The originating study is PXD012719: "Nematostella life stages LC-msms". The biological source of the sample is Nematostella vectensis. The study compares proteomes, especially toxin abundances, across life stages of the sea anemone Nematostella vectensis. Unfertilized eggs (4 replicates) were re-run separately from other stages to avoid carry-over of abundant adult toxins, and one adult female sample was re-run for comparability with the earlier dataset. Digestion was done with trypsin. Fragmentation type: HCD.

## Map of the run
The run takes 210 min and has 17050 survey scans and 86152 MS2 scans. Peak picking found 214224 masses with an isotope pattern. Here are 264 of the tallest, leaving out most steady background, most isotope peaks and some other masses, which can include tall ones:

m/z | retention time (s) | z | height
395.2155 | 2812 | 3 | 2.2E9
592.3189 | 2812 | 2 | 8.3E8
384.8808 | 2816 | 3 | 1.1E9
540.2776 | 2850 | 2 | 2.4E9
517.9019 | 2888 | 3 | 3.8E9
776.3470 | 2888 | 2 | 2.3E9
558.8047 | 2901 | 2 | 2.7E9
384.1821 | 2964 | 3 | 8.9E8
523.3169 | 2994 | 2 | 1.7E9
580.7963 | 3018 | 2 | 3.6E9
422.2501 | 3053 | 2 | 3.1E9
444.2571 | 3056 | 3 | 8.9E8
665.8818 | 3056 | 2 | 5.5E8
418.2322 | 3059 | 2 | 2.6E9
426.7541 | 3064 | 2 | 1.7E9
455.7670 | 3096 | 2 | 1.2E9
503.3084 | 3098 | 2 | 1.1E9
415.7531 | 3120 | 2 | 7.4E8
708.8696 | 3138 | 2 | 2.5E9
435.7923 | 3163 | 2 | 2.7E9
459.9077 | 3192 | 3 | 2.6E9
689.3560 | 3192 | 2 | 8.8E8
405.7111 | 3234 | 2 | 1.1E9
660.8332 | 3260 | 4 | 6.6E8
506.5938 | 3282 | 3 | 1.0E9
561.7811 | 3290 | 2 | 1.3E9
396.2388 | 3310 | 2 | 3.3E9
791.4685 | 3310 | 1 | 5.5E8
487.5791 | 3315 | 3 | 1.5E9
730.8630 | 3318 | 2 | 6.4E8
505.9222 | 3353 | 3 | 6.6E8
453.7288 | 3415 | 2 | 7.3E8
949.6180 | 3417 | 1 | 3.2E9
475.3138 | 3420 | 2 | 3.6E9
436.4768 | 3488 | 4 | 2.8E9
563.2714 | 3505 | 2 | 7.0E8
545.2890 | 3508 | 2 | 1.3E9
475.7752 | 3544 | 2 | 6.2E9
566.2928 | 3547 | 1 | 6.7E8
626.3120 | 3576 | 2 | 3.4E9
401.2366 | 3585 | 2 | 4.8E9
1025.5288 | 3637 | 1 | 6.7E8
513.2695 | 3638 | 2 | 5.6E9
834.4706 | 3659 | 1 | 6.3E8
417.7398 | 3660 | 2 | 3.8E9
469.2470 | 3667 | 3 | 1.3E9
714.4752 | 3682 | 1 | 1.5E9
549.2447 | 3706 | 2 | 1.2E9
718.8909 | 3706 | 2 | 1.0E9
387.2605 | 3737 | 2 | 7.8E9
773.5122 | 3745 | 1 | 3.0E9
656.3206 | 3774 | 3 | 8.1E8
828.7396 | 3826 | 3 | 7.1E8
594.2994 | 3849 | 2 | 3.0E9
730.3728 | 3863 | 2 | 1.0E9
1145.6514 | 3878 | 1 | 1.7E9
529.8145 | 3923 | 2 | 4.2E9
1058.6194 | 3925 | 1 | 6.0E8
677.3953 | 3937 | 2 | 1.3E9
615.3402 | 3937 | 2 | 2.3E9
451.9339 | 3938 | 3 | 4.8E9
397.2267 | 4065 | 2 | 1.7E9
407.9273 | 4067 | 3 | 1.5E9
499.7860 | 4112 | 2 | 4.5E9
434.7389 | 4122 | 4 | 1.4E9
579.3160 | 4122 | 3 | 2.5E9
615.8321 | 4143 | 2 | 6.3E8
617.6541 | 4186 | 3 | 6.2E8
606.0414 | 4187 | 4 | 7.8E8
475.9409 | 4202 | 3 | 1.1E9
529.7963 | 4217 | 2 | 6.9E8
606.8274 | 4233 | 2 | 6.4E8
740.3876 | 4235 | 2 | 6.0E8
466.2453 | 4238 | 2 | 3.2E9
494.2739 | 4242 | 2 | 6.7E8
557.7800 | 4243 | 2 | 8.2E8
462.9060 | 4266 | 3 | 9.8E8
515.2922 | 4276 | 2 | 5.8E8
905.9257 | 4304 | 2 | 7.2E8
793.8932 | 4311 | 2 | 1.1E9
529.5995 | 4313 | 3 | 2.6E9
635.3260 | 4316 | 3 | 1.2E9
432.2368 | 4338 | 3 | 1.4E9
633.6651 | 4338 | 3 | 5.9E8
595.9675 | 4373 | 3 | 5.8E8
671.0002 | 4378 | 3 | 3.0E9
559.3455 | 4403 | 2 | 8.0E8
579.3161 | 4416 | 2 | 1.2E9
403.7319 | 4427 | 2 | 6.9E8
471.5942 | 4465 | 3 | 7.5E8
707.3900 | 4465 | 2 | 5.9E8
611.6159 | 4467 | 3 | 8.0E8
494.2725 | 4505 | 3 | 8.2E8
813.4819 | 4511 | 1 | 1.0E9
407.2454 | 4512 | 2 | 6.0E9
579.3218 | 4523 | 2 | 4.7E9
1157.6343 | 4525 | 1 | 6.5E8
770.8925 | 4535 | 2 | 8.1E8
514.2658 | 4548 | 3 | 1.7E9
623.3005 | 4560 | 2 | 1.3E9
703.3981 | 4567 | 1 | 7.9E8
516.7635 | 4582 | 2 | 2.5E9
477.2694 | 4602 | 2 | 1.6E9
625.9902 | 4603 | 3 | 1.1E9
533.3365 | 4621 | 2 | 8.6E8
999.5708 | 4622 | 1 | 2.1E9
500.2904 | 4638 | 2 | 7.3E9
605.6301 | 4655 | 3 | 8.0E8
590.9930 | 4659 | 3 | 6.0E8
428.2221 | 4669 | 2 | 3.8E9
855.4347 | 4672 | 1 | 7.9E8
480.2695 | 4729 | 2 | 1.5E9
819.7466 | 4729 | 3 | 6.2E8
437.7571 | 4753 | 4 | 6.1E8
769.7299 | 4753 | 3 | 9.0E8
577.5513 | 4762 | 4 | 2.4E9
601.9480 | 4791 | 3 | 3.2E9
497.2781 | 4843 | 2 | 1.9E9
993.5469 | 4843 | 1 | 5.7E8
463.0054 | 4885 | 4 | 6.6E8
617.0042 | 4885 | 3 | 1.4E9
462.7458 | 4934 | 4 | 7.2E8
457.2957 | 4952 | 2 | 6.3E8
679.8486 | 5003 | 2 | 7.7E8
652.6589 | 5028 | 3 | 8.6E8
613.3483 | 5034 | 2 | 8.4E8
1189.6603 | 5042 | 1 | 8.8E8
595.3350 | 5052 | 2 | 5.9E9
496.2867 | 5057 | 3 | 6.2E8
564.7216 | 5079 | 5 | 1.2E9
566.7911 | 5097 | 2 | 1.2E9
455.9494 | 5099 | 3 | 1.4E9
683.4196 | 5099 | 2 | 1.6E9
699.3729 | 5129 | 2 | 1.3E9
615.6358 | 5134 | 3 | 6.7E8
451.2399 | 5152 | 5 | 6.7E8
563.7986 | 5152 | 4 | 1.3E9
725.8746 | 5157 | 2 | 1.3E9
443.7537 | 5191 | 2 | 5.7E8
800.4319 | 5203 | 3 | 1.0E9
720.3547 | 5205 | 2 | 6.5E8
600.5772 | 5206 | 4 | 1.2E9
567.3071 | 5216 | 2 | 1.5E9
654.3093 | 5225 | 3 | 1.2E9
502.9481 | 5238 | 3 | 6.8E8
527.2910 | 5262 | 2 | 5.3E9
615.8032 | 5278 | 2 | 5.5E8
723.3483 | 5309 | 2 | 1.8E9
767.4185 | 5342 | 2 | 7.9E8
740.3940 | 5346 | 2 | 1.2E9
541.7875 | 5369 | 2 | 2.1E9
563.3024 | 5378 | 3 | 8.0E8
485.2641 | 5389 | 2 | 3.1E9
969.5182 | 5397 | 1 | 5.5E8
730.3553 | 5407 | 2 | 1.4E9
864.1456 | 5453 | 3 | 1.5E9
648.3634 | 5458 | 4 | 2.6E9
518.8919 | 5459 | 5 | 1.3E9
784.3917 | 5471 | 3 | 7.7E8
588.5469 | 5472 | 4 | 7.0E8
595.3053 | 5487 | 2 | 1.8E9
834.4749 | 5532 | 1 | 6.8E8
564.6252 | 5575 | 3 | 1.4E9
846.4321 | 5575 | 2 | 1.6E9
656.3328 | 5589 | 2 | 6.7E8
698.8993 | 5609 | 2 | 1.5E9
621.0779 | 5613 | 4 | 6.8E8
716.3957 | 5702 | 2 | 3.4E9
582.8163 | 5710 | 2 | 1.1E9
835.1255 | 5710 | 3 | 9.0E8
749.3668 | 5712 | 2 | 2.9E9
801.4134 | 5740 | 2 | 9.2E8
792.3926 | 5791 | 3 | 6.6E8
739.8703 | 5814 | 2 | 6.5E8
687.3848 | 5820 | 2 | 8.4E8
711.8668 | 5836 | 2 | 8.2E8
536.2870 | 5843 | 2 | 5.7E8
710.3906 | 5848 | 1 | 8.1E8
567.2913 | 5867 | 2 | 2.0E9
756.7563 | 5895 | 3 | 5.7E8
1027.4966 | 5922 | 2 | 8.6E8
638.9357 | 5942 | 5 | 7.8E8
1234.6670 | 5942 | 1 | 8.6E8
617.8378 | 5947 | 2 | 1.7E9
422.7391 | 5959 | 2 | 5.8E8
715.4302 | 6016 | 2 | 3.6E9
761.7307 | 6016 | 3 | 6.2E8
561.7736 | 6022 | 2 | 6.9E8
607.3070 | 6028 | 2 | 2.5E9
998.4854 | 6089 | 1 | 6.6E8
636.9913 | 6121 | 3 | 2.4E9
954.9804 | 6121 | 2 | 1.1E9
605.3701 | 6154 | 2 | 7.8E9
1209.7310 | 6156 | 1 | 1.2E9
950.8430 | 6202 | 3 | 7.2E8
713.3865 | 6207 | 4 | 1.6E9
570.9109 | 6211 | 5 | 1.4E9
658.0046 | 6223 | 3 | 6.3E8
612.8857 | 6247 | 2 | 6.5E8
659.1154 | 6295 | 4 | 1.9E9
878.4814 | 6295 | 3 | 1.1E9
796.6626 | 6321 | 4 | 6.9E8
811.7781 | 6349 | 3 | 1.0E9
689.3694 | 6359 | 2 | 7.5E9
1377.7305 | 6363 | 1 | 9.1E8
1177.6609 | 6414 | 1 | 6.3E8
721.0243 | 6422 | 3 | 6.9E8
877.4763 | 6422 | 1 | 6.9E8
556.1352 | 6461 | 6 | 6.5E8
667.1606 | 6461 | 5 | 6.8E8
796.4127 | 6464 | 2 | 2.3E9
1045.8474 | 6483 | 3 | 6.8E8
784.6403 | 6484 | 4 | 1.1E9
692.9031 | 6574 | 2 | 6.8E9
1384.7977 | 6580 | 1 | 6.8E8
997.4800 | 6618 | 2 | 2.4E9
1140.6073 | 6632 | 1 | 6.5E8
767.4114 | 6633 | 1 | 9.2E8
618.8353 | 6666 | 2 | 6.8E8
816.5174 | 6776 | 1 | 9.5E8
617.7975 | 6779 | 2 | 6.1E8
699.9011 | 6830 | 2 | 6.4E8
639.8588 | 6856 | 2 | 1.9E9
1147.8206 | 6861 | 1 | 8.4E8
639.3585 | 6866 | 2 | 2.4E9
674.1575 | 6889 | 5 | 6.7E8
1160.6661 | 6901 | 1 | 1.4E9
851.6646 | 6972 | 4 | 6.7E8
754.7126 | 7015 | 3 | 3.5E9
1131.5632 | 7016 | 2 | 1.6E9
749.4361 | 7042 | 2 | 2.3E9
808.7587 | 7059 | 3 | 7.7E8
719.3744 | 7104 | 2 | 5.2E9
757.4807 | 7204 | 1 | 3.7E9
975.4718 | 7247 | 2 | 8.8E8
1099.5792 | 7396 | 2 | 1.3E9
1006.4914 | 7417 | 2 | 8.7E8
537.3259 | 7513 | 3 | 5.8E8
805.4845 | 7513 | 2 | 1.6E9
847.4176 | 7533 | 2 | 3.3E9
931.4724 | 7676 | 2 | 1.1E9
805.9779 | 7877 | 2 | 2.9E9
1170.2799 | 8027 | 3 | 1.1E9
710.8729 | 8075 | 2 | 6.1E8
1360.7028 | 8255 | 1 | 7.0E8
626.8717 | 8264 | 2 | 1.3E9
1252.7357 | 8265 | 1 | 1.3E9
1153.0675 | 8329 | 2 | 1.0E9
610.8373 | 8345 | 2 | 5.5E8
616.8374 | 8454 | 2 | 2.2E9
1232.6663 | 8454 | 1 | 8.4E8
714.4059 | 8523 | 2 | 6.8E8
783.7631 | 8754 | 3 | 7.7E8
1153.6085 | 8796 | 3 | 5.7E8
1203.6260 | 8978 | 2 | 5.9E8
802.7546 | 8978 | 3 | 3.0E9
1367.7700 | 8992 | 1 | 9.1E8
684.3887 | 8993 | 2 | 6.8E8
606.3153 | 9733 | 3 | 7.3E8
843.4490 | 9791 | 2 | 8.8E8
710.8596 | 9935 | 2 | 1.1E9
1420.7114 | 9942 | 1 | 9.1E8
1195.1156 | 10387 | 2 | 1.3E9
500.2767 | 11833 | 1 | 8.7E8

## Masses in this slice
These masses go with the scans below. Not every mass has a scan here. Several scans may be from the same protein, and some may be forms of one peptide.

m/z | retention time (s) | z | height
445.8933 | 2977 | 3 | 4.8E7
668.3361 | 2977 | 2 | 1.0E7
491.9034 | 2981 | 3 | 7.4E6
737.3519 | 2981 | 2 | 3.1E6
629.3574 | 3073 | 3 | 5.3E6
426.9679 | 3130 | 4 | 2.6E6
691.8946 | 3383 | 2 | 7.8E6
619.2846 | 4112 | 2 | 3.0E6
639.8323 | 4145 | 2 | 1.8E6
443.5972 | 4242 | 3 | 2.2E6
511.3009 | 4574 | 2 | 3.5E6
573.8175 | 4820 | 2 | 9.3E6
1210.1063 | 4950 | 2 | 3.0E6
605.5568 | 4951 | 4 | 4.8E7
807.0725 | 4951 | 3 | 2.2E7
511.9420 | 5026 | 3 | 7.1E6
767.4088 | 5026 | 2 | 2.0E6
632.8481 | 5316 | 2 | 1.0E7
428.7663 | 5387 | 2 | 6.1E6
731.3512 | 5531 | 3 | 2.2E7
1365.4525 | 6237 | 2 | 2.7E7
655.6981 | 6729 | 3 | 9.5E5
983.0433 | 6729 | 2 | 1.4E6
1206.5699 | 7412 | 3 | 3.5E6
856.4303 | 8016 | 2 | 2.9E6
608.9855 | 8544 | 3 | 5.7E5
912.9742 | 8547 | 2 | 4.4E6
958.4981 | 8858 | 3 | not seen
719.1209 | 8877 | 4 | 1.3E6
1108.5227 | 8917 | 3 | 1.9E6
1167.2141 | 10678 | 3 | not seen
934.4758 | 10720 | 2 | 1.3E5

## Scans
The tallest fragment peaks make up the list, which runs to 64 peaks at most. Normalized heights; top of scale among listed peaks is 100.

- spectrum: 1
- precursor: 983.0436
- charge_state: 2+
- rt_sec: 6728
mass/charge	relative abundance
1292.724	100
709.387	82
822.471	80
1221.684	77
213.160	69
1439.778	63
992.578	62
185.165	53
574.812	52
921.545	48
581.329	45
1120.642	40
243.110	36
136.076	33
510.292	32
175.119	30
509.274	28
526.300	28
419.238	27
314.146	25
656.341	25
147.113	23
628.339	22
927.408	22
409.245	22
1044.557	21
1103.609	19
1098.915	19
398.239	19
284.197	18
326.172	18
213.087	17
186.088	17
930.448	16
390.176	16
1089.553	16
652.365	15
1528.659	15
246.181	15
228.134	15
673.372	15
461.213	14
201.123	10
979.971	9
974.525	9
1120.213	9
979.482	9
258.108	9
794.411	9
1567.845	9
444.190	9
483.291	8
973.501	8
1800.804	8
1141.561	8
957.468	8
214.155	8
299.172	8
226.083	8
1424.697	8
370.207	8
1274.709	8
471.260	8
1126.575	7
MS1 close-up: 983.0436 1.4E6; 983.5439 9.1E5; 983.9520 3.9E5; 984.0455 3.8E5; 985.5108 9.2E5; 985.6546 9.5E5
Proposed peptide: VLANQFATQAVLGAATYVK, 0.99
From: Pyrroline-5-carboxylate reductase (NEMVEDRAFT_v1g112837, A7SC14)
Peak labels: 136.076: imm(Y), 147.113: y1+, 185.165: a2+, 186.088: AN internal, 213.160: b2+, 243.110: NQ internal, 246.181: y2+, 284.197: b3+, 299.172: LAN internal, 314.146: ANQ internal, 390.176: NQF internal, 398.239: b4+, 409.245: y3+, 461.213: ANQF internal, 509.274: b5-NH3+, 510.292: y4+, 526.300: b5+, 581.329: y5+, 652.365: y6+, 656.341: b6-NH3+, 673.372: b6+, 709.387: y7+, 822.471: y8+, 921.545: y9+, 973.501: b9+, 974.525: prec-NH3++, 992.578: y10+, 1103.609: y11-NH3+, 1120.642: y11+, 1221.684: y12+, 1274.709: y13-H2O+, 1292.724: y13+, 1439.778: y14+, 1567.845: y15+

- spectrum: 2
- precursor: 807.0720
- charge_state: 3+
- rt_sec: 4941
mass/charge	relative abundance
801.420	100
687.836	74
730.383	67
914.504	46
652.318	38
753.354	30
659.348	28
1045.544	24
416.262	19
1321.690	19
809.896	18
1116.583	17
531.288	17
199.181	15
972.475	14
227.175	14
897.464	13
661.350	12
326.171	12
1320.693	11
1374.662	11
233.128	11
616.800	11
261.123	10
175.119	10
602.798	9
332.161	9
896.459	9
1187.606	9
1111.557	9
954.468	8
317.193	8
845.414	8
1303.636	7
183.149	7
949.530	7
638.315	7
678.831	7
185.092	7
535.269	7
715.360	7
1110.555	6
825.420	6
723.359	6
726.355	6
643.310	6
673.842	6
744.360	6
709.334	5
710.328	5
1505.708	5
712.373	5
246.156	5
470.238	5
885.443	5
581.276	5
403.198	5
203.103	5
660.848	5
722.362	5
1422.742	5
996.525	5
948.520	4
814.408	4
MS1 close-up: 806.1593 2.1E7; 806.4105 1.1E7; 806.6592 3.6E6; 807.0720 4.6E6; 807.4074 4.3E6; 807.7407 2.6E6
Proposed peptide: VKADRDEASPYAAMLAAQDVAAR, 0.99
From: 40S ribosomal protein S14 (NEMVEDRAFT_v1g165664, A7S2J5)
Peak labels: 175.119: y1+, 185.092: SP internal, 233.128: PY-CO internal, 246.156: y2+, 261.123: PY internal, 317.193: y3+, 332.161: PYA internal, 403.198: PYAA internal, 416.262: y4+, 531.288: y5+, 535.269: b10++, 616.800: b11++, 643.310: b12-H2O++, 652.318: b12++, 659.348: y6+, 678.831: b13-H2O++, 687.836: b13++, 712.373: y7-H2O+, 715.360: y14-H2O++, 730.383: y7+, 753.354: b14++, 801.420: y8+, 809.896: b15++, 814.408: b7+, 845.414: b16++, 885.443: b8+, 914.504: y9+, 954.468: b9-H2O+, 972.475: b9+, 1045.544: y10+, 1116.583: y11+, 1303.636: b12+, 1374.662: b13+, 1505.708: b14+

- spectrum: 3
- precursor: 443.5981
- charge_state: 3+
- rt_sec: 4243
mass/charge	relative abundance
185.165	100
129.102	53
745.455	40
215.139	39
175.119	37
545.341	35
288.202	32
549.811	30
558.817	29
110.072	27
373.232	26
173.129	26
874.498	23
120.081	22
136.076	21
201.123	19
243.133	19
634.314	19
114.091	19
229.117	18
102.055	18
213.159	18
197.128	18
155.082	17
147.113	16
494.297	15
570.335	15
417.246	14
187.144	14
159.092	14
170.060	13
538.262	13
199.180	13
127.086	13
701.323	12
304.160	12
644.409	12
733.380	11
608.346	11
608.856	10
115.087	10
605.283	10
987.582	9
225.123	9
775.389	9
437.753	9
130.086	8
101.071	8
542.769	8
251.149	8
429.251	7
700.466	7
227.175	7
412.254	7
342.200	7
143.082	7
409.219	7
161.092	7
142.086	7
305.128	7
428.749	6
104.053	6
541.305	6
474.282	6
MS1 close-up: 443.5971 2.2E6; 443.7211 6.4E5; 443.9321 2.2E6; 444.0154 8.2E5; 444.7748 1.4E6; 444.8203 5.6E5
Proposed peptide: LVELETVKELR, 0.99
From: NADH dehydrogenase [ubiquinone] 1 beta subcomplex subunit 10 (NEMVEDRAFT_v1g210238, A7SCQ9)
Peak labels: 102.055: imm(E), 173.129: TV-CO internal, 175.119: y1+, 185.165: a2+, 201.123: TV internal, 213.159: b2+, 215.139: EL-CO internal, 225.123: EL-H2O internal, 229.117: VE internal, 243.133: EL internal, 288.202: y2+, 342.200: b3+, 373.232: y6++, 417.246: y3+, 428.749: y7-H2O++, 437.753: y7++, 494.297: y8++, 545.341: y4+, 549.811: y9-H2O++, 558.817: y9++, 608.346: y10++, 644.409: y5+, 745.455: y6+, 874.498: y7+, 987.582: y8+

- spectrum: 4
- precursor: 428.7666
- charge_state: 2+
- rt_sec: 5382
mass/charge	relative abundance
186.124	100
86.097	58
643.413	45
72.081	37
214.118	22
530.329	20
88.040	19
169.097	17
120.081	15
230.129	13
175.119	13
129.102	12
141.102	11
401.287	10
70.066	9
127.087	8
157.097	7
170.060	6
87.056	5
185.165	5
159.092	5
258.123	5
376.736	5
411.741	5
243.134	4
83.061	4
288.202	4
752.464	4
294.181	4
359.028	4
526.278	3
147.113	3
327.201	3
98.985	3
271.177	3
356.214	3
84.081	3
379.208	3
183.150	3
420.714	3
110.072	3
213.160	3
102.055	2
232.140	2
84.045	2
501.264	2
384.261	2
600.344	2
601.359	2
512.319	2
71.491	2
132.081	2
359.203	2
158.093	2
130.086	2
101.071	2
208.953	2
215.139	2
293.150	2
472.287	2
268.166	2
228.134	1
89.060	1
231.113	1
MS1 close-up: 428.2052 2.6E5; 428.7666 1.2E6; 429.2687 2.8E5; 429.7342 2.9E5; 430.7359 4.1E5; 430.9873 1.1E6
Proposed peptide: NVLELLR, 0.99
From: Eukaryotic translation initiation factor 3 subunit A (v1g190699, A7SK48)
Peak labels: 72.081: imm(V), 84.045: imm(E-H2O), 86.097: imm(L/I), 87.056: a1+, 102.055: imm(E), 158.093: y1-NH3+, 175.119: y1+, 185.165: VL-CO internal, 186.124: a2+, 213.160: VL internal, 214.118: b2+, 215.139: LE-CO internal, 243.134: LE internal, 271.177: y2-NH3+, 288.202: y2+, 327.201: b3+, 384.261: y3-NH3+, 401.287: y3+, 512.319: y4-H2O+, 530.329: y4+, 643.413: y5+

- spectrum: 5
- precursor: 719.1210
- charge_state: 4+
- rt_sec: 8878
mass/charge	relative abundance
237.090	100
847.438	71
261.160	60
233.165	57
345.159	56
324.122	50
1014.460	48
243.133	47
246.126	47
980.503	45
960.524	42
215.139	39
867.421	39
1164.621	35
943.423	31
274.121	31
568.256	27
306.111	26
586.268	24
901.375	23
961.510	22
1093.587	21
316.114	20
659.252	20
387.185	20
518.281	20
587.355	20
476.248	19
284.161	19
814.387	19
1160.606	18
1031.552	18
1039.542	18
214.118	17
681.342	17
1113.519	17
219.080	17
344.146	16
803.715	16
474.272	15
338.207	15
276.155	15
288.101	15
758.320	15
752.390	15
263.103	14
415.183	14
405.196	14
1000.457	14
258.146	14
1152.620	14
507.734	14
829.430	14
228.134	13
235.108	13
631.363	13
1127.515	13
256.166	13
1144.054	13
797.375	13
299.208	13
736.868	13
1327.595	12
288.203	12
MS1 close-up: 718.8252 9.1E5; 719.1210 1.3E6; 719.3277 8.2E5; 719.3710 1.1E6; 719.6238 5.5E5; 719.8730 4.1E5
Proposed peptide: IFVGGLPEDATKEDIQEAIESLLEEK, 0.90
From: RRM domain-containing protein (NEMVEDRAFT_v1g119483, A7SIF0)
Peak labels: 214.118: VGG internal, 228.134: GGL internal, 233.165: a2+, 258.146: y2-H2O+, 261.160: b2+, 276.155: y2+, 316.114: EDA internal, 387.185: y3-H2O+, 405.196: y3+, 474.272: b5+, 518.281: y4+, 587.355: b6+, 631.363: y5+, 736.868: b14++, 829.430: y7-H2O+, 847.438: y7+, 960.524: y8+, 1031.552: y9+, 1144.054: y20++, 1160.606: y10+

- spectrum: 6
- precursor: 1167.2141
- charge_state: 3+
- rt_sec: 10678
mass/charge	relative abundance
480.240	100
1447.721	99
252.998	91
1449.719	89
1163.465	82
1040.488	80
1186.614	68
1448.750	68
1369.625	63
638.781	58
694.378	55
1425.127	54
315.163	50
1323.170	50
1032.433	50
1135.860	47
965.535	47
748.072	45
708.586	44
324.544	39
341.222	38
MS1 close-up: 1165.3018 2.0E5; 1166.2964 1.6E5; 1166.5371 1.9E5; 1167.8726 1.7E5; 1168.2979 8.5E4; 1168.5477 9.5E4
Proposed peptide: SPNDQFLDDMIEEASGSTINFTMFLTLFGEK with an M+2 precursor, 0.60
From: EF-hand domain-containing protein (NEMVEDRAFT_v1g163008, A7RUX1), if the peptide is right
Peak labels: 315.163: y3-H2O+, 480.240: y4+, 694.378: y6+, 1032.433: b9+, 1163.465: b10+, 1186.614: y10+, 1447.721: y12+

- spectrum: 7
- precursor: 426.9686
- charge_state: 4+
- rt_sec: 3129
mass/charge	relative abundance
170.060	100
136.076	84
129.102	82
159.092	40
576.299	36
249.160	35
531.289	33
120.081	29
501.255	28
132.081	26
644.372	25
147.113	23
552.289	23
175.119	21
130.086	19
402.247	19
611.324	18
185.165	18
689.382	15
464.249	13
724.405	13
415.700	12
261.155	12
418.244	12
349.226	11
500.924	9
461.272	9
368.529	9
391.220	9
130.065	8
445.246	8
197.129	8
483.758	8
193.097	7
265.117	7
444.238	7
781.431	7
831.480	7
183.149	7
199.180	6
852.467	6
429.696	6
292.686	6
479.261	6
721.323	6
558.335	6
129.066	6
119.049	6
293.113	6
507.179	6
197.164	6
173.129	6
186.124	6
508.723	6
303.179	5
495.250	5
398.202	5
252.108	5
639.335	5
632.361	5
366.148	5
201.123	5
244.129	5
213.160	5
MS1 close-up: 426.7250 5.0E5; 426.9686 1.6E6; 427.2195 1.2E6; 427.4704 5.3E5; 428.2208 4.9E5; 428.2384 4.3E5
Proposed peptide: WQSSLHNAHLEVQR, 0.99
From: LDLR chaperone MESD (NEMVEDRAFT_v1g194639, A7SXU8)
Peak labels: 159.092: imm(W), 175.119: y1+, 303.179: y2+, 368.529: y9+++, 391.220: y6++, 402.247: y3+, 464.249: y12+++, 479.261: HLEV internal, 483.758: y8++, 531.289: y4+, 552.289: y9++, 644.372: y5+, 781.431: y6+, 852.467: y7+

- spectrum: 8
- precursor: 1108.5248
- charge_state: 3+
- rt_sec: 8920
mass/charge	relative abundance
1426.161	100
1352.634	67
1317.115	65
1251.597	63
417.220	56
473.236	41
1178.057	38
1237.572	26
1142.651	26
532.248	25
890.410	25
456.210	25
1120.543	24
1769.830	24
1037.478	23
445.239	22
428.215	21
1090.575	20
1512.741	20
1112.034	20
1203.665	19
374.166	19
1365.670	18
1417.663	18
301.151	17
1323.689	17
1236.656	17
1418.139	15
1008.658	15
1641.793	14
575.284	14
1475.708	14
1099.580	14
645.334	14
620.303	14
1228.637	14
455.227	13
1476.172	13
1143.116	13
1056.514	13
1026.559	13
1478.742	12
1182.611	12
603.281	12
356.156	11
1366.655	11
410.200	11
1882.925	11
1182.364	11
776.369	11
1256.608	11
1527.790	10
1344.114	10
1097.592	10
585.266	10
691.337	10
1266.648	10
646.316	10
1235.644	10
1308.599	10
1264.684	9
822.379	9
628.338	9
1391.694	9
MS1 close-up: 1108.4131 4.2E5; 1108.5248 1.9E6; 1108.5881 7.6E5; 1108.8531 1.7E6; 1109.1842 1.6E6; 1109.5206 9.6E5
Proposed peptide: ATSNVFAMFDQTQIQEFKEAFNMIDQNR, 0.99
From: EF-hand domain-containing protein (NEMVEDRAFT_v1g163008, A7RUX1)
Peak labels: 301.151: SNV internal, 356.156: b4-H2O+, 374.166: b4+, 417.220: y3+, 445.239: a5+, 455.227: b5-H2O+, 456.210: b5-NH3+, 473.236: b5+, 532.248: y4+, 603.281: b6-NH3+, 620.303: b6+, 645.334: y5+, 691.337: b7+, 776.369: y6+, 822.379: b8+, 890.410: y7+, 1037.478: y8+, 1056.514: y17++, 1112.034: y18-NH3++, 1120.543: y18++, 1178.057: y19++, 1237.572: y10+, 1251.597: y20++, 1308.599: y21-NH3++, 1317.115: y21++, 1344.114: y22-NH3++, 1352.634: y22++, 1365.670: y11+, 1417.663: y23-NH3++, 1426.161: y23++, 1475.708: y24++, 1512.741: y12+, 1641.793: y13+, 1769.830: y14+, 1882.925: y15+

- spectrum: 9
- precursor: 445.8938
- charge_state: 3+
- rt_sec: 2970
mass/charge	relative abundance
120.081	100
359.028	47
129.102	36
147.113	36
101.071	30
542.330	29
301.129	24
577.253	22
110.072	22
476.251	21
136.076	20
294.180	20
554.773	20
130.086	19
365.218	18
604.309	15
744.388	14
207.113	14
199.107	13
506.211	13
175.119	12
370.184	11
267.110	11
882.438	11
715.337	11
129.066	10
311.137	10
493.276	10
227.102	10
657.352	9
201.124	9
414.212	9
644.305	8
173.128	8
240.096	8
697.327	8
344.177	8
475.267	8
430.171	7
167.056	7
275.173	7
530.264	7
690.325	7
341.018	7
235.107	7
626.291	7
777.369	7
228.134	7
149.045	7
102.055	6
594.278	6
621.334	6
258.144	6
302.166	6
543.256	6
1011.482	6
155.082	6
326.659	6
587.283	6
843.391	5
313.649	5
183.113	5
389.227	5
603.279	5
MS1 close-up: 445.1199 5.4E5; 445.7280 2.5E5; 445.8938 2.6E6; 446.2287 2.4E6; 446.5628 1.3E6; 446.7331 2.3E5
Proposed peptide: LYHETAQQAFK, 0.99
From: Eukaryotic translation initiation factor 3 subunit A (v1g190699, A7SK48)
Peak labels: 101.071: imm(Q), 102.055: imm(E), 110.072: imm(H), 120.081: imm(F), 129.102: y1-H2O+, 130.086: y1-NH3+, 136.076: imm(Y), 147.113: y1+, 183.113: y3++, 267.110: HE internal, 294.180: y2+, 301.129: YH internal, 313.649: b5-H2O++, 365.218: y3+, 414.212: b3+, 430.171: YHE internal, 475.267: y4-H2O+, 476.251: y4-NH3+, 493.276: y4+, 530.264: y9++, 543.256: b4+, 603.279: y10-NH3++, 604.309: y5-NH3+, 621.334: y5+, 626.291: b5-H2O+, 644.305: b5+, 697.327: b6-H2O+, 715.337: b6+, 843.391: b7+

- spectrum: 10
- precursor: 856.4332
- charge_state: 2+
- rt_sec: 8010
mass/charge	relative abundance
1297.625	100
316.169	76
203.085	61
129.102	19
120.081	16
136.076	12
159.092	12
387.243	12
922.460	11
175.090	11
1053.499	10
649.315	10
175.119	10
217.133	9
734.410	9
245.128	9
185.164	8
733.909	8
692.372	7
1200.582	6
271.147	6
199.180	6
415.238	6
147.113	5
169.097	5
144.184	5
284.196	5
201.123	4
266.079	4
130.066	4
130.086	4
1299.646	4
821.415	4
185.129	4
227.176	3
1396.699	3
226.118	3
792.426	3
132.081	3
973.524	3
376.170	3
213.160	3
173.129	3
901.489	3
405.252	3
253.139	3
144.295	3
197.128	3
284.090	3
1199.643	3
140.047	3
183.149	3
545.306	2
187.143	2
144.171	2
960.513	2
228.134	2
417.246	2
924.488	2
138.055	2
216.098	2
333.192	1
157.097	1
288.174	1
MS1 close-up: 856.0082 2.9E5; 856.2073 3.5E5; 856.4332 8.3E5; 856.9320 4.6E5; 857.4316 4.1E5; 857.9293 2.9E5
Proposed peptide: MALVPFMTEFQLER, 0.99
From: Eukaryotic translation initiation factor 3 subunit A (v1g190699, A7SK48)
Peak labels: 120.081: imm(F), 175.090: a2+, 175.119: y1+, 185.129: AL internal, 185.164: LV-CO internal, 197.128: VP internal, 203.085: b2+, 213.160: LV internal, 217.133: PF-CO internal, 245.128: PF internal, 284.196: ALV internal, 288.174: a3+, 316.169: b3+, 376.170: PFM internal, 387.243: a4+, 415.238: b4+, 417.246: y3+, 545.306: y4+, 649.315: y10++, 692.372: y5+, 821.415: y6+, 922.460: y7+, 1053.499: y8+, 1200.582: y9+, 1297.625: y10+, 1396.699: y11+

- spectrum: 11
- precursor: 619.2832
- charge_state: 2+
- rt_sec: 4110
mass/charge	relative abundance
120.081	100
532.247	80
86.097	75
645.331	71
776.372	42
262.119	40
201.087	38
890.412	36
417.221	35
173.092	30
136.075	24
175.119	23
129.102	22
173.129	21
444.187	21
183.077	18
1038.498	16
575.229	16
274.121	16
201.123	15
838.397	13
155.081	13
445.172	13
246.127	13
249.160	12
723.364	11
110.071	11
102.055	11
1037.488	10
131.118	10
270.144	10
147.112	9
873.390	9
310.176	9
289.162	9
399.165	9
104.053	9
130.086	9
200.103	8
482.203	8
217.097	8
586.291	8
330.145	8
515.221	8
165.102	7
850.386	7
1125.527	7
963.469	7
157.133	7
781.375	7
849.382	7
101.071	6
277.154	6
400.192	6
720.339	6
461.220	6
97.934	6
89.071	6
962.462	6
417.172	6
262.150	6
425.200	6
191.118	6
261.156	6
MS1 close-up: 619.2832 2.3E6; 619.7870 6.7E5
Against scan 8, this peptide measures about 2086.00 Da lighter. Recurring here: scan 8's y3+, y4+, y5+, y6+, y7+ and y8+.
Proposed peptide: EAFNMIDQNR, 0.99
From: EF-hand domain-containing protein (NEMVEDRAFT_v1g163008, A7RUX1)
Peak labels: 86.097: imm(L/I), 101.071: imm(Q), 102.055: a1+, 104.053: imm(M), 120.081: imm(F), 173.092: a2+, 175.119: y1+, 183.077: b2-H2O+, 201.087: b2+, 262.119: FN internal, 289.162: y2+, 330.145: b3-H2O+, 400.192: y3-NH3+, 417.221: y3+, 444.187: b4-H2O+, 445.172: b4-NH3+, 515.221: y4-NH3+, 532.247: y4+, 575.229: b5-H2O+, 645.331: y5+, 776.372: y6+, 873.390: y7-NH3+, 890.412: y7+, 1037.488: y8+

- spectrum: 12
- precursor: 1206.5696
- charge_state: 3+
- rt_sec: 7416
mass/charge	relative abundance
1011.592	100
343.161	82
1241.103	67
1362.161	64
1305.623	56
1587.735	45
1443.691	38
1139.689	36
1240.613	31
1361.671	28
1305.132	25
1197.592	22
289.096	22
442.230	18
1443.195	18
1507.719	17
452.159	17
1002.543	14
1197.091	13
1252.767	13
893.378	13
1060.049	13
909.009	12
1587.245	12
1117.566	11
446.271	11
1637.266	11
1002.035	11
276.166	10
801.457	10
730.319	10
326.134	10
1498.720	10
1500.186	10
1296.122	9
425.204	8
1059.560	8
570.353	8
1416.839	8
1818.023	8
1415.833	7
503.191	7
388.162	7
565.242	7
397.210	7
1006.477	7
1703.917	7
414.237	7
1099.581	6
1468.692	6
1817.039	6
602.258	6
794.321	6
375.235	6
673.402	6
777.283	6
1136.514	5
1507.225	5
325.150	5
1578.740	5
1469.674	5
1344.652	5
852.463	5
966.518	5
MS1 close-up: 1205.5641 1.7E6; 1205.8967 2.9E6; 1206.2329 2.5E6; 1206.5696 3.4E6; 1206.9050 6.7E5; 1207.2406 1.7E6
Proposed peptide: VNEVC[Carbamidomethyl]QYLESC[Carbamidomethyl]DDADLC[Carbamidomethyl]QYIKPIQNIAVTR with an M+3 precursor, 0.99
From: Eukaryotic translation initiation factor 3 subunit A (v1g190699, A7SK48)
Peak labels: 276.166: y2+, 289.096: C[Carbamidomethyl]Q internal, 325.150: b3-H2O+, 326.134: b3-NH3+, 343.161: b3+, 375.235: y3+, 388.162: VC[Carbamidomethyl]Q internal, 414.237: a4+, 425.204: b4-NH3+, 442.230: b4+, 446.271: y4+, 452.159: C[Carbamidomethyl]QY internal, 503.191: NEVC[Carbamidomethyl] internal, 565.242: C[Carbamidomethyl]QYL internal, 570.353: y10++, 602.258: b5+, 673.402: y6+, 730.319: b6+, 801.457: y7+, 852.463: y14++, 893.378: b7+, 909.009: y15++, 966.518: y16++, 1002.035: y17++, 1002.543: y17++ M+1, 1006.477: b8+, 1011.592: y9+, 1059.560: y18++, 1139.689: y10+, 1197.091: y20++, 1197.592: y20++ M+1, 1240.613: y21++, 1252.767: y11+, 1296.122: y22-H2O++, 1305.132: y22++, 1305.623: y22++ M+1, 1361.671: y23++, 1415.833: y12+, 1416.839: y12+ M+1, 1443.195: y24++, 1443.691: y24++ M+1, 1498.720: y25-NH3++, 1507.225: y25++, 1507.719: y25++ M+1, 1578.740: y26-NH3++, 1587.245: y26++, 1587.735: y26++ M+1, 1703.917: y14+, 1817.039: y15+

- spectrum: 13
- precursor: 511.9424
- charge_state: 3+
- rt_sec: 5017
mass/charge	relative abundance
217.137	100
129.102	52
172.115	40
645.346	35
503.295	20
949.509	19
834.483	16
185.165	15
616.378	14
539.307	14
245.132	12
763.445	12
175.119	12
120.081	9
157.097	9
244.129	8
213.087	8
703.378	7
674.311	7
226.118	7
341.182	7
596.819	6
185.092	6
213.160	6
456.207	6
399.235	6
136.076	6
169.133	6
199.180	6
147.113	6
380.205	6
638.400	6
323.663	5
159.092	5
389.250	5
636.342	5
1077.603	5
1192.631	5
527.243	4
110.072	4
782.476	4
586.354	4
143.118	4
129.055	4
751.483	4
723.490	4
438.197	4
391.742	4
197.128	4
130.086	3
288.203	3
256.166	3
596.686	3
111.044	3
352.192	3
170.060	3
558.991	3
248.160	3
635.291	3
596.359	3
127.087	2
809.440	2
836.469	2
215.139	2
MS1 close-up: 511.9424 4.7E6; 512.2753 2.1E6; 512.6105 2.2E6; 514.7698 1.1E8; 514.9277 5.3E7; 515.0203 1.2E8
Proposed peptide: MIPDKDAFINTLR, 0.99
From: Eukaryotic translation initiation factor 3 subunit A (v1g190699, A7SK48)
Peak labels: 120.081: imm(F), 175.119: y1+, 185.092: PD-CO internal, 197.128: TL-H2O internal, 213.087: PD internal, 215.139: TL internal, 217.137: a2+, 244.129: DK internal, 245.132: b2+, 288.203: y2+, 341.182: PDK internal, 389.250: y3+, 456.207: PDKD internal, 503.295: y4+, 527.243: PDKDA internal, 539.307: y9++, 596.819: y10++, 616.378: y5+, 636.342: y11-H2O++, 645.346: y11++, 674.311: PDKDAF internal, 763.445: y6+, 834.483: y7+, 949.509: y8+, 1077.603: y9+, 1192.631: y10+

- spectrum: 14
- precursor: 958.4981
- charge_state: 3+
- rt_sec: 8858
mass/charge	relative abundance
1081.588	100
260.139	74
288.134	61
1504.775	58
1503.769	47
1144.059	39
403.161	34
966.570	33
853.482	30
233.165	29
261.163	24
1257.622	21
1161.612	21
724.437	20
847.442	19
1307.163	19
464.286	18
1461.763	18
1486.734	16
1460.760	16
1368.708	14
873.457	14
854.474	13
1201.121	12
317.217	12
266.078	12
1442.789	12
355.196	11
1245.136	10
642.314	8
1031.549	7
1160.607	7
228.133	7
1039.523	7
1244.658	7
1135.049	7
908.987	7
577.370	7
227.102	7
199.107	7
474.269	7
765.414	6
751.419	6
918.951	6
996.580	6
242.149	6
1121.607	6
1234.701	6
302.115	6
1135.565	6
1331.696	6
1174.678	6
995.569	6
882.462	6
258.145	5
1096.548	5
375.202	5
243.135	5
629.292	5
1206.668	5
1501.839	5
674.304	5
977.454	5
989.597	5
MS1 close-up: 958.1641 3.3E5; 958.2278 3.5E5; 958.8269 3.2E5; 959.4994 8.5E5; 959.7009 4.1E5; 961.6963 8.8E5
Same neutral mass as scan 5, at another charge and at about the same time. The peaks in common include scan 5's b2+, b5+, y7+, y9+, y10+ and y20++.
Proposed peptide: IFVGGLPEDATKEDIQEAIESLLEEK, 0.90
From: RRM domain-containing protein (NEMVEDRAFT_v1g119483, A7SIF0)
Peak labels: 233.165: a2+, 258.145: y2-H2O+, 261.163: b2+, 474.269: b5+, 847.442: y7+, 1031.549: y9+, 1135.049: y20-H2O++, 1135.565: y20-NH3++, 1144.059: y20++, 1160.607: y10+, 1257.622: y23++, 1307.163: y24++

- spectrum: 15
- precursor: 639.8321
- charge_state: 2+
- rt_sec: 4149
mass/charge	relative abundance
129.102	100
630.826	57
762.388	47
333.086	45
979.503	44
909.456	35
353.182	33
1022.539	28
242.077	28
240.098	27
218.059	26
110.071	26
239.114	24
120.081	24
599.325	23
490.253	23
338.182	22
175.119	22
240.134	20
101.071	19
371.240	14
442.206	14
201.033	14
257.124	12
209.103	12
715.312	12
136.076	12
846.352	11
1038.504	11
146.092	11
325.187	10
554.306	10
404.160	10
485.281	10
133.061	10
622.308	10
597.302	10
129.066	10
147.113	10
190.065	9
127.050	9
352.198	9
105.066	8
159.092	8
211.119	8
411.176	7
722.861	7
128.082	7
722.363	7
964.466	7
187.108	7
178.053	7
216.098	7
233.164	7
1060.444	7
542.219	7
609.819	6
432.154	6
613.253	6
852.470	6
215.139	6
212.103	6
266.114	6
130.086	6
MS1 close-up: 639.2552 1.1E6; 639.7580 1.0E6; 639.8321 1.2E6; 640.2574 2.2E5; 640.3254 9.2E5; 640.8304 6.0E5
Proposed peptide: QQLFYNNPVR, 0.99
From: Uncharacterized protein (NEMVEDRAFT_v1g158478, A7RGU8)
Peak labels: 101.071: a1+, 120.081: imm(F), 136.076: imm(Y), 175.119: y1+, 239.114: b2-H2O+, 240.098: b2-NH3+, 257.124: b2+, 352.198: b3-H2O+, 353.182: b3-NH3+, 371.240: y3+, 485.281: y4+, 599.325: y5+, 630.826: prec-H2O++, 762.388: y6+, 909.456: y7+, 1022.539: y8+
Apparently also in the isolation window: GC[Carbamidomethyl]DVMSWHATN, 2+, precursor 639.26. Ions: 133.061: y1+, 218.059: b2+, 333.086: b3+, 432.154: b4+, 442.206: y4+, 715.312: y6+, 846.352: y7+, 1060.444: y9+

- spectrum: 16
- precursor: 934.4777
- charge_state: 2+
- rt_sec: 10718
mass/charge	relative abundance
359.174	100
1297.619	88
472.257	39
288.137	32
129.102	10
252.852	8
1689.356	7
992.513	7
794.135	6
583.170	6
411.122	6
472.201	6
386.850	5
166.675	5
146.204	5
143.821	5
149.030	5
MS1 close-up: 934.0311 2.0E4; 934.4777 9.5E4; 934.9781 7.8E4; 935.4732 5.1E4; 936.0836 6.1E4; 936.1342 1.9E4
Proposed peptide: [Carbamyl]-LMALVPFMTEFQLER, 0.40
From: Eukaryotic translation initiation factor 3 subunit A (v1g190699, A7SK48), if the peptide is right
Peak labels: 129.102: a1+, 288.137: b2+, 359.174: b3+, 472.257: b4+, 1297.619: y10+

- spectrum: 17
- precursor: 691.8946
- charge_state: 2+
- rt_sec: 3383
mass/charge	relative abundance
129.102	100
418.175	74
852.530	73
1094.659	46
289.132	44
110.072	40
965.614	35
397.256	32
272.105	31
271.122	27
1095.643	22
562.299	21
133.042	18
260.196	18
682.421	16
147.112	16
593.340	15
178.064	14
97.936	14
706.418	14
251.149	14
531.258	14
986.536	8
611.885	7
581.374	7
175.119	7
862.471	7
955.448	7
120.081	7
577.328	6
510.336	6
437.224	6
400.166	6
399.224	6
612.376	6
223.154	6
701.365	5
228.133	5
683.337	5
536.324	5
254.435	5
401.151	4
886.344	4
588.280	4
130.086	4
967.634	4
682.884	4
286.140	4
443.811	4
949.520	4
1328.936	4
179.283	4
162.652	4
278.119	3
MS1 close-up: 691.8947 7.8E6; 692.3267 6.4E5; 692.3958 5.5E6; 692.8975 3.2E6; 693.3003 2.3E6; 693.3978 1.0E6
Proposed peptide: C[Carbamidomethyl]KEIGITALHIK, 0.99
From: 40S ribosomal protein S14 (NEMVEDRAFT_v1g165664, A7S2J5)
Peak labels: 110.072: imm(H), 129.102: y1-H2O+, 130.086: y1-NH3+, 133.042: a1+, 147.112: y1+, 223.154: LH-CO internal, 251.149: LH internal, 260.196: y2+, 271.122: b2-H2O+, 272.105: b2-NH3+, 289.132: b2+, 397.256: y3+, 400.166: b3-H2O+, 401.151: b3-NH3+, 418.175: b3+, 437.224: b8++, 510.336: y4+, 531.258: b4+, 562.299: b10++, 581.374: y5+, 588.280: b5+, 611.885: y11++, 682.421: y6+, 682.884: prec-H2O++, 701.365: b6+, 852.530: y8+, 965.614: y9+, 986.536: b9+, 1094.659: y10+

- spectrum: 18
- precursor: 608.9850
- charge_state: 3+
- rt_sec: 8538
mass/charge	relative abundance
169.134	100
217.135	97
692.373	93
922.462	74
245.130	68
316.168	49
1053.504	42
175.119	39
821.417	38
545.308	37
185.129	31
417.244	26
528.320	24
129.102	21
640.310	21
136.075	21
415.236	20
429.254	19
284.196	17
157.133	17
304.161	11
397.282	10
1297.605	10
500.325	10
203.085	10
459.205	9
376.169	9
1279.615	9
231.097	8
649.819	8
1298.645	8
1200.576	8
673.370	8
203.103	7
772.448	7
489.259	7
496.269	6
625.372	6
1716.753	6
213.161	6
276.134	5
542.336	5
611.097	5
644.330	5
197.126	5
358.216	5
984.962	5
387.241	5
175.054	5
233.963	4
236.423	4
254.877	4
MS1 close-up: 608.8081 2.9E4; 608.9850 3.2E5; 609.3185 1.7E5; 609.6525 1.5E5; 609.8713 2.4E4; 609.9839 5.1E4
Relative to scan 10, this peptide measures about 113.08 Da heavier. Recurring here: scan 10's y1+, y3+, y4+, y5+, y6+, y7+, y8+ and y9+. Shifted by that mass: that scan's b2+ to 316.168 (b3+ here), b3+ to 429.254 (b4+ here), b4+ to 528.320 (b5+ here).
Proposed peptide: LMALVPFMTEFQLER, 0.99
From: Eukaryotic translation initiation factor 3 subunit A (v1g190699, A7SK48)
Peak labels: 157.133: AL-CO internal, 175.119: y1+, 185.129: AL internal, 203.085: MA internal, 203.103: TE-CO internal, 213.161: LV internal, 217.135: a2+, 231.097: TE internal, 245.130: b2+, 276.134: FQ internal, 284.196: ALV internal, 304.161: y2+, 316.168: b3+, 376.169: PFM internal, 415.236: MALV internal, 417.244: y3+, 429.254: b4+, 500.325: a5+, 528.320: b5+, 545.308: y4+, 625.372: b6+, 640.310: y10-H2O++, 692.373: y5+, 772.448: b7+, 821.417: y6+, 922.462: y7+, 1053.504: y8+, 1200.576: y9+, 1279.615: y10-H2O+

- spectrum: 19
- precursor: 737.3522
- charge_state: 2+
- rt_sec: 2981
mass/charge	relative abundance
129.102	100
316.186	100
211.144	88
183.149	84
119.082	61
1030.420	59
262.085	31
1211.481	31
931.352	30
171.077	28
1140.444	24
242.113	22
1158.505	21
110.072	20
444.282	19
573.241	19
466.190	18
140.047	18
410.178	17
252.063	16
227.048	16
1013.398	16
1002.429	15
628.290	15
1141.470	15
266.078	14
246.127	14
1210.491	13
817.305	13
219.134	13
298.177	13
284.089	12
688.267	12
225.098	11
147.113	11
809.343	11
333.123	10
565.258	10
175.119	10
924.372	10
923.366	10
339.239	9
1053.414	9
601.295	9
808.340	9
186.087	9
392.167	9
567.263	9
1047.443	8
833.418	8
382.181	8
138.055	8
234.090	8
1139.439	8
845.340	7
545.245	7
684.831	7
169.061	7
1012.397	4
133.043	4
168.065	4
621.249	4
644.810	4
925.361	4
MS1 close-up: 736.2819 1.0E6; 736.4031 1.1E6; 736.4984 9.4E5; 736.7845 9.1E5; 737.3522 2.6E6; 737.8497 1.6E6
Proposed peptide: GQSHYDENVKPLS, 0.99
From: ShKT domain-containing protein (NEMVEDRAFT_v1g221063, A7T1T5)
Peak labels: 110.072: imm(H), 169.061: b2-NH3+, 186.087: b2+, 219.134: y2+, 298.177: y3-H2O+, 316.186: y3+, 339.239: KPL internal, 382.181: a4+, 392.167: b4-H2O+, 410.178: b4+, 444.282: y4+, 545.245: a5+, 573.241: b5+, 601.295: y10++, 628.290: b11++, 644.810: y11++, 684.831: b12++, 688.267: b6+, 817.305: b7+, 931.352: b8+, 1002.429: a9+, 1013.398: b9-NH3+, 1030.420: b9+

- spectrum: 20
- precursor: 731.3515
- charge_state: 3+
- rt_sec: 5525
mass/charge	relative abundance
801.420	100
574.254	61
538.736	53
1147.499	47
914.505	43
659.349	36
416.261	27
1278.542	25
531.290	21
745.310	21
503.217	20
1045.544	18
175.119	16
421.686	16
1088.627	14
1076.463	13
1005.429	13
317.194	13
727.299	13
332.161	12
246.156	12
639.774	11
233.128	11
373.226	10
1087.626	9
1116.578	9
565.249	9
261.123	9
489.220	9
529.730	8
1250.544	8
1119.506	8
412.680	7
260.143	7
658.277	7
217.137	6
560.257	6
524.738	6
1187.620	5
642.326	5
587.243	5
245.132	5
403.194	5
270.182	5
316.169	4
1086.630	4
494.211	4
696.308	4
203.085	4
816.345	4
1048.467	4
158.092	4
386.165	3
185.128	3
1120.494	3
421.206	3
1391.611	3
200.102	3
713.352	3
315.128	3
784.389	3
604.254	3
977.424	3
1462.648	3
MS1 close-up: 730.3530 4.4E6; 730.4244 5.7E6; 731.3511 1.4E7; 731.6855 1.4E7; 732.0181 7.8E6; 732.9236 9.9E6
Compared with scan 2, the neutral mass is about 227.16 Da lighter. Recurring here: scan 2's y3+, y4+, y5+, y6+, y8+, y9+, y10+ and y11+. Shifted by that mass, divided by the ion's charge: scan 2's b7+ to 587.243 (b5+ here), b8+ to 658.277 (b6+ here), b9+ to 745.310 (b7+ here), b10++ to 421.686 (b8++ here), b11++ to 503.217 (b9++ here).
Proposed peptide: ADRDEASPYAAMLAAQDVAAR, 0.99
From: 40S ribosomal protein S14 (NEMVEDRAFT_v1g165664, A7S2J5)
Peak labels: 158.092: y1-NH3+, 175.119: y1+, 185.128: LA internal, 200.102: AQ internal, 203.085: AM internal, 217.137: ML-CO internal, 233.128: PY-CO internal, 245.132: ML internal, 246.156: y2+, 261.123: PY internal, 315.128: AQD internal, 316.169: AML internal, 317.194: y3+, 332.161: PYA internal, 386.165: AAQD internal, 403.194: PYAA internal, 412.680: b8-H2O++, 416.261: y4+, 421.686: b8++, 494.211: b9-H2O++, 503.217: b9++, 529.730: b10-H2O++, 531.290: y5+, 538.736: b10++, 565.249: b11-H2O++, 574.254: b11++, 587.243: b5+, 639.774: b12++, 642.326: y6-NH3+, 658.277: b6+, 659.349: y6+, 713.352: y7-NH3+, 727.299: b7-H2O+, 745.310: b7+, 784.389: y8-NH3+, 801.420: y8+, 914.505: y9+, 1005.429: b9+, 1045.544: y10+, 1048.467: a10+, 1076.463: b10+, 1116.578: y11+, 1119.506: a11+, 1147.499: b11+, 1187.620: y12+, 1250.544: a12+, 1278.542: b12+

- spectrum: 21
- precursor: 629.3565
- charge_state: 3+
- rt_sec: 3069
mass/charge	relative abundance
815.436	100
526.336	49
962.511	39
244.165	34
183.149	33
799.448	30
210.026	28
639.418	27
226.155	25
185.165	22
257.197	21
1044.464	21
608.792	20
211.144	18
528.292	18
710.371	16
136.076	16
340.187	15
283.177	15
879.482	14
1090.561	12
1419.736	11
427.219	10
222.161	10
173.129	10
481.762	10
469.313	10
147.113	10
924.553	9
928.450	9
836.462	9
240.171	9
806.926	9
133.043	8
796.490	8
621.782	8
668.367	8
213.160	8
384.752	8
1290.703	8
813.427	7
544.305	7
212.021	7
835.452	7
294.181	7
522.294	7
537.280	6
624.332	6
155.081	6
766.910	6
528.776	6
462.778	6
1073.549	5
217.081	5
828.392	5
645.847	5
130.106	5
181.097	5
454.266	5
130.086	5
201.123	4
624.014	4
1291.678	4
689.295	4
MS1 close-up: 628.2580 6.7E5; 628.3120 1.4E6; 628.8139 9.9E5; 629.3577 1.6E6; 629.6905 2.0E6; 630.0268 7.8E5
Proposed peptide: unidentified

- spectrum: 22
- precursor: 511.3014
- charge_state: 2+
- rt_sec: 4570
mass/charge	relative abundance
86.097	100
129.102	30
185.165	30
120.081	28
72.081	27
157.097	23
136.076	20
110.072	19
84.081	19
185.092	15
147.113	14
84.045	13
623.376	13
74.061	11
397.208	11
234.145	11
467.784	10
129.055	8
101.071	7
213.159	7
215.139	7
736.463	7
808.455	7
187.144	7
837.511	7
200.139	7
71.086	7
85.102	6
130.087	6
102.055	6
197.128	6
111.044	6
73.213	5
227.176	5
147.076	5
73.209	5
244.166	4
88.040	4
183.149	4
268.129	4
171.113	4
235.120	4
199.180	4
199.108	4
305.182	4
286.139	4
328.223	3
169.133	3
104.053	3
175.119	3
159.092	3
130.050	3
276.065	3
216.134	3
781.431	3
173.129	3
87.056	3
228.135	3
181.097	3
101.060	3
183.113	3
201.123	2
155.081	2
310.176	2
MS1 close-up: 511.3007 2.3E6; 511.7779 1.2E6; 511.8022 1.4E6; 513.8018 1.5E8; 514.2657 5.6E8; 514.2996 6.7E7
Proposed peptide: SPTLLLYSK, 0.99
From: Uncharacterized protein (NEMVEDRAFT_v1g158478, A7RGU8)
Peak labels: 74.061: imm(T), 84.081: imm(K-NH3), 86.097: imm(L/I), 129.102: y1-H2O+, 130.087: y1-NH3+, 136.076: imm(Y), 147.113: y1+, 157.097: a2+, 171.113: PT-CO internal, 181.097: PT-H2O internal, 185.092: b2+, 187.144: TL-CO internal, 197.128: TL-H2O internal, 199.108: PT internal, 199.180: LL-CO internal, 215.139: TL internal, 216.134: y2-H2O+, 227.176: LL internal, 234.145: y2+, 268.129: b3-H2O+, 286.139: b3+, 328.223: TLL internal, 397.208: y3+, 467.784: y8++, 623.376: y5+, 736.463: y6+, 837.511: y7+

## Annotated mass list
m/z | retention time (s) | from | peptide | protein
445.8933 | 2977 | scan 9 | LYHETAQQAFK | v1g190699
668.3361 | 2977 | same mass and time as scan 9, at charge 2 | LYHETAQQAFK | v1g190699
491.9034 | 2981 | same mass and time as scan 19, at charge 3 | GQSHYDENVKPLS | ShKT domain-containing protein (A7T1T5)
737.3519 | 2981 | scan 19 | GQSHYDENVKPLS | ShKT domain-containing protein (A7T1T5)
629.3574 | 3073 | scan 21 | unknown | -
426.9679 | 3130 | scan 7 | WQSSLHNAHLEVQR | LDLR chaperone MESD (A7SXU8)
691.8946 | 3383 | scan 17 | C[Carbamidomethyl]KEIGITALHIK | 40S ribosomal protein S14 (A7S2J5)
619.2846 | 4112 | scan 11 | EAFNMIDQNR | EF-hand domain-containing protein (A7RUX1)
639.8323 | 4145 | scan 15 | QQLFYNNPVR | Uncharacterized protein (A7RGU8)
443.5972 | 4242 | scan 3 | LVELETVKELR | NADH dehydrogenase [ubiquinone] 1 beta subcomplex subunit 10 (A7SCQ9)
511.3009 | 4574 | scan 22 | SPTLLLYSK | Uncharacterized protein (A7RGU8)
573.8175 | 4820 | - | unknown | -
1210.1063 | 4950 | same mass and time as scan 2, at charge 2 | VKADRDEASPYAAMLAAQDVAAR | 40S ribosomal protein S14 (A7S2J5)
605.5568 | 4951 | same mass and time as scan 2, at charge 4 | VKADRDEASPYAAMLAAQDVAAR | 40S ribosomal protein S14 (A7S2J5)
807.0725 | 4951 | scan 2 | VKADRDEASPYAAMLAAQDVAAR | 40S ribosomal protein S14 (A7S2J5)
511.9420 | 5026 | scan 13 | MIPDKDAFINTLR | v1g190699
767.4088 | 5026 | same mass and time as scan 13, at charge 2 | MIPDKDAFINTLR | v1g190699
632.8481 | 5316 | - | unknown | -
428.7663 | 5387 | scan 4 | NVLELLR | v1g190699
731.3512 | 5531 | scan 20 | ADRDEASPYAAMLAAQDVAAR | 40S ribosomal protein S14 (A7S2J5)
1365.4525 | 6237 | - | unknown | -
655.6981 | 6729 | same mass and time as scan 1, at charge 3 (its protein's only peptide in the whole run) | VLANQFATQAVLGAATYVK | Pyrroline-5-carboxylate reductase (A7SC14) (rests on one peptide)
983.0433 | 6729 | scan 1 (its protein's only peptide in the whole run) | VLANQFATQAVLGAATYVK | Pyrroline-5-carboxylate reductase (A7SC14) (rests on one peptide)
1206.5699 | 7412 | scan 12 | VNEVC[Carbamidomethyl]QYLESC[Carbamidomethyl]DDADLC[Carbamidomethyl]QYIKPIQNIAVTR with an M+3 precursor | v1g190699
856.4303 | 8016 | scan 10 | MALVPFMTEFQLER | v1g190699
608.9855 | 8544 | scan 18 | LMALVPFMTEFQLER | v1g190699
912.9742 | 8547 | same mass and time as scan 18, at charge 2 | LMALVPFMTEFQLER | v1g190699
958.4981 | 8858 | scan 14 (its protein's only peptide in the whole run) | IFVGGLPEDATKEDIQEAIESLLEEK | RRM domain-containing protein (A7SIF0) (rests on one peptide)
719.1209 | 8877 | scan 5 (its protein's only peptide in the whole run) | IFVGGLPEDATKEDIQEAIESLLEEK | RRM domain-containing protein (A7SIF0) (rests on one peptide)
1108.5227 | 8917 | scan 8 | ATSNVFAMFDQTQIQEFKEAFNMIDQNR | EF-hand domain-containing protein (A7RUX1)
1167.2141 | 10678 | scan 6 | SPNDQFLDDMIEEASGSTINFTMFLTLFGEK with an M+2 precursor (uncertain) | EF-hand domain-containing protein (A7RUX1), if the peptide is right
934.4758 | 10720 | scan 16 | [Carbamyl]-LMALVPFMTEFQLER (only a guess) | v1g190699, if the peptide is right

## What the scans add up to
- Scans 2, 17 and 20: 3 peptides of 40S ribosomal protein S14 (NEMVEDRAFT_v1g165664, A7S2J5). These scans cover residues 64-98 of its 153 residues.
- Scans 4, 9, 10, 12, 13 and 18: 6 peptides of Eukaryotic translation initiation factor 3 subunit A (v1g190699, A7SK48). These scans cover residues 167-173, 181-191, 415-444, 461-475 and 759-771 of its 953 residues. Scan 16 may belong here too.
- Scans 8 and 11: 2 peptides of EF-hand domain-containing protein (NEMVEDRAFT_v1g163008, A7RUX1). These scans cover residues 17-44 of its 172 residues. Scan 6 may belong here too.
- Scans 15 and 22: 2 peptides of Uncharacterized protein (NEMVEDRAFT_v1g158478, A7RGU8). These scans cover residues 93-111 of its 173 residues.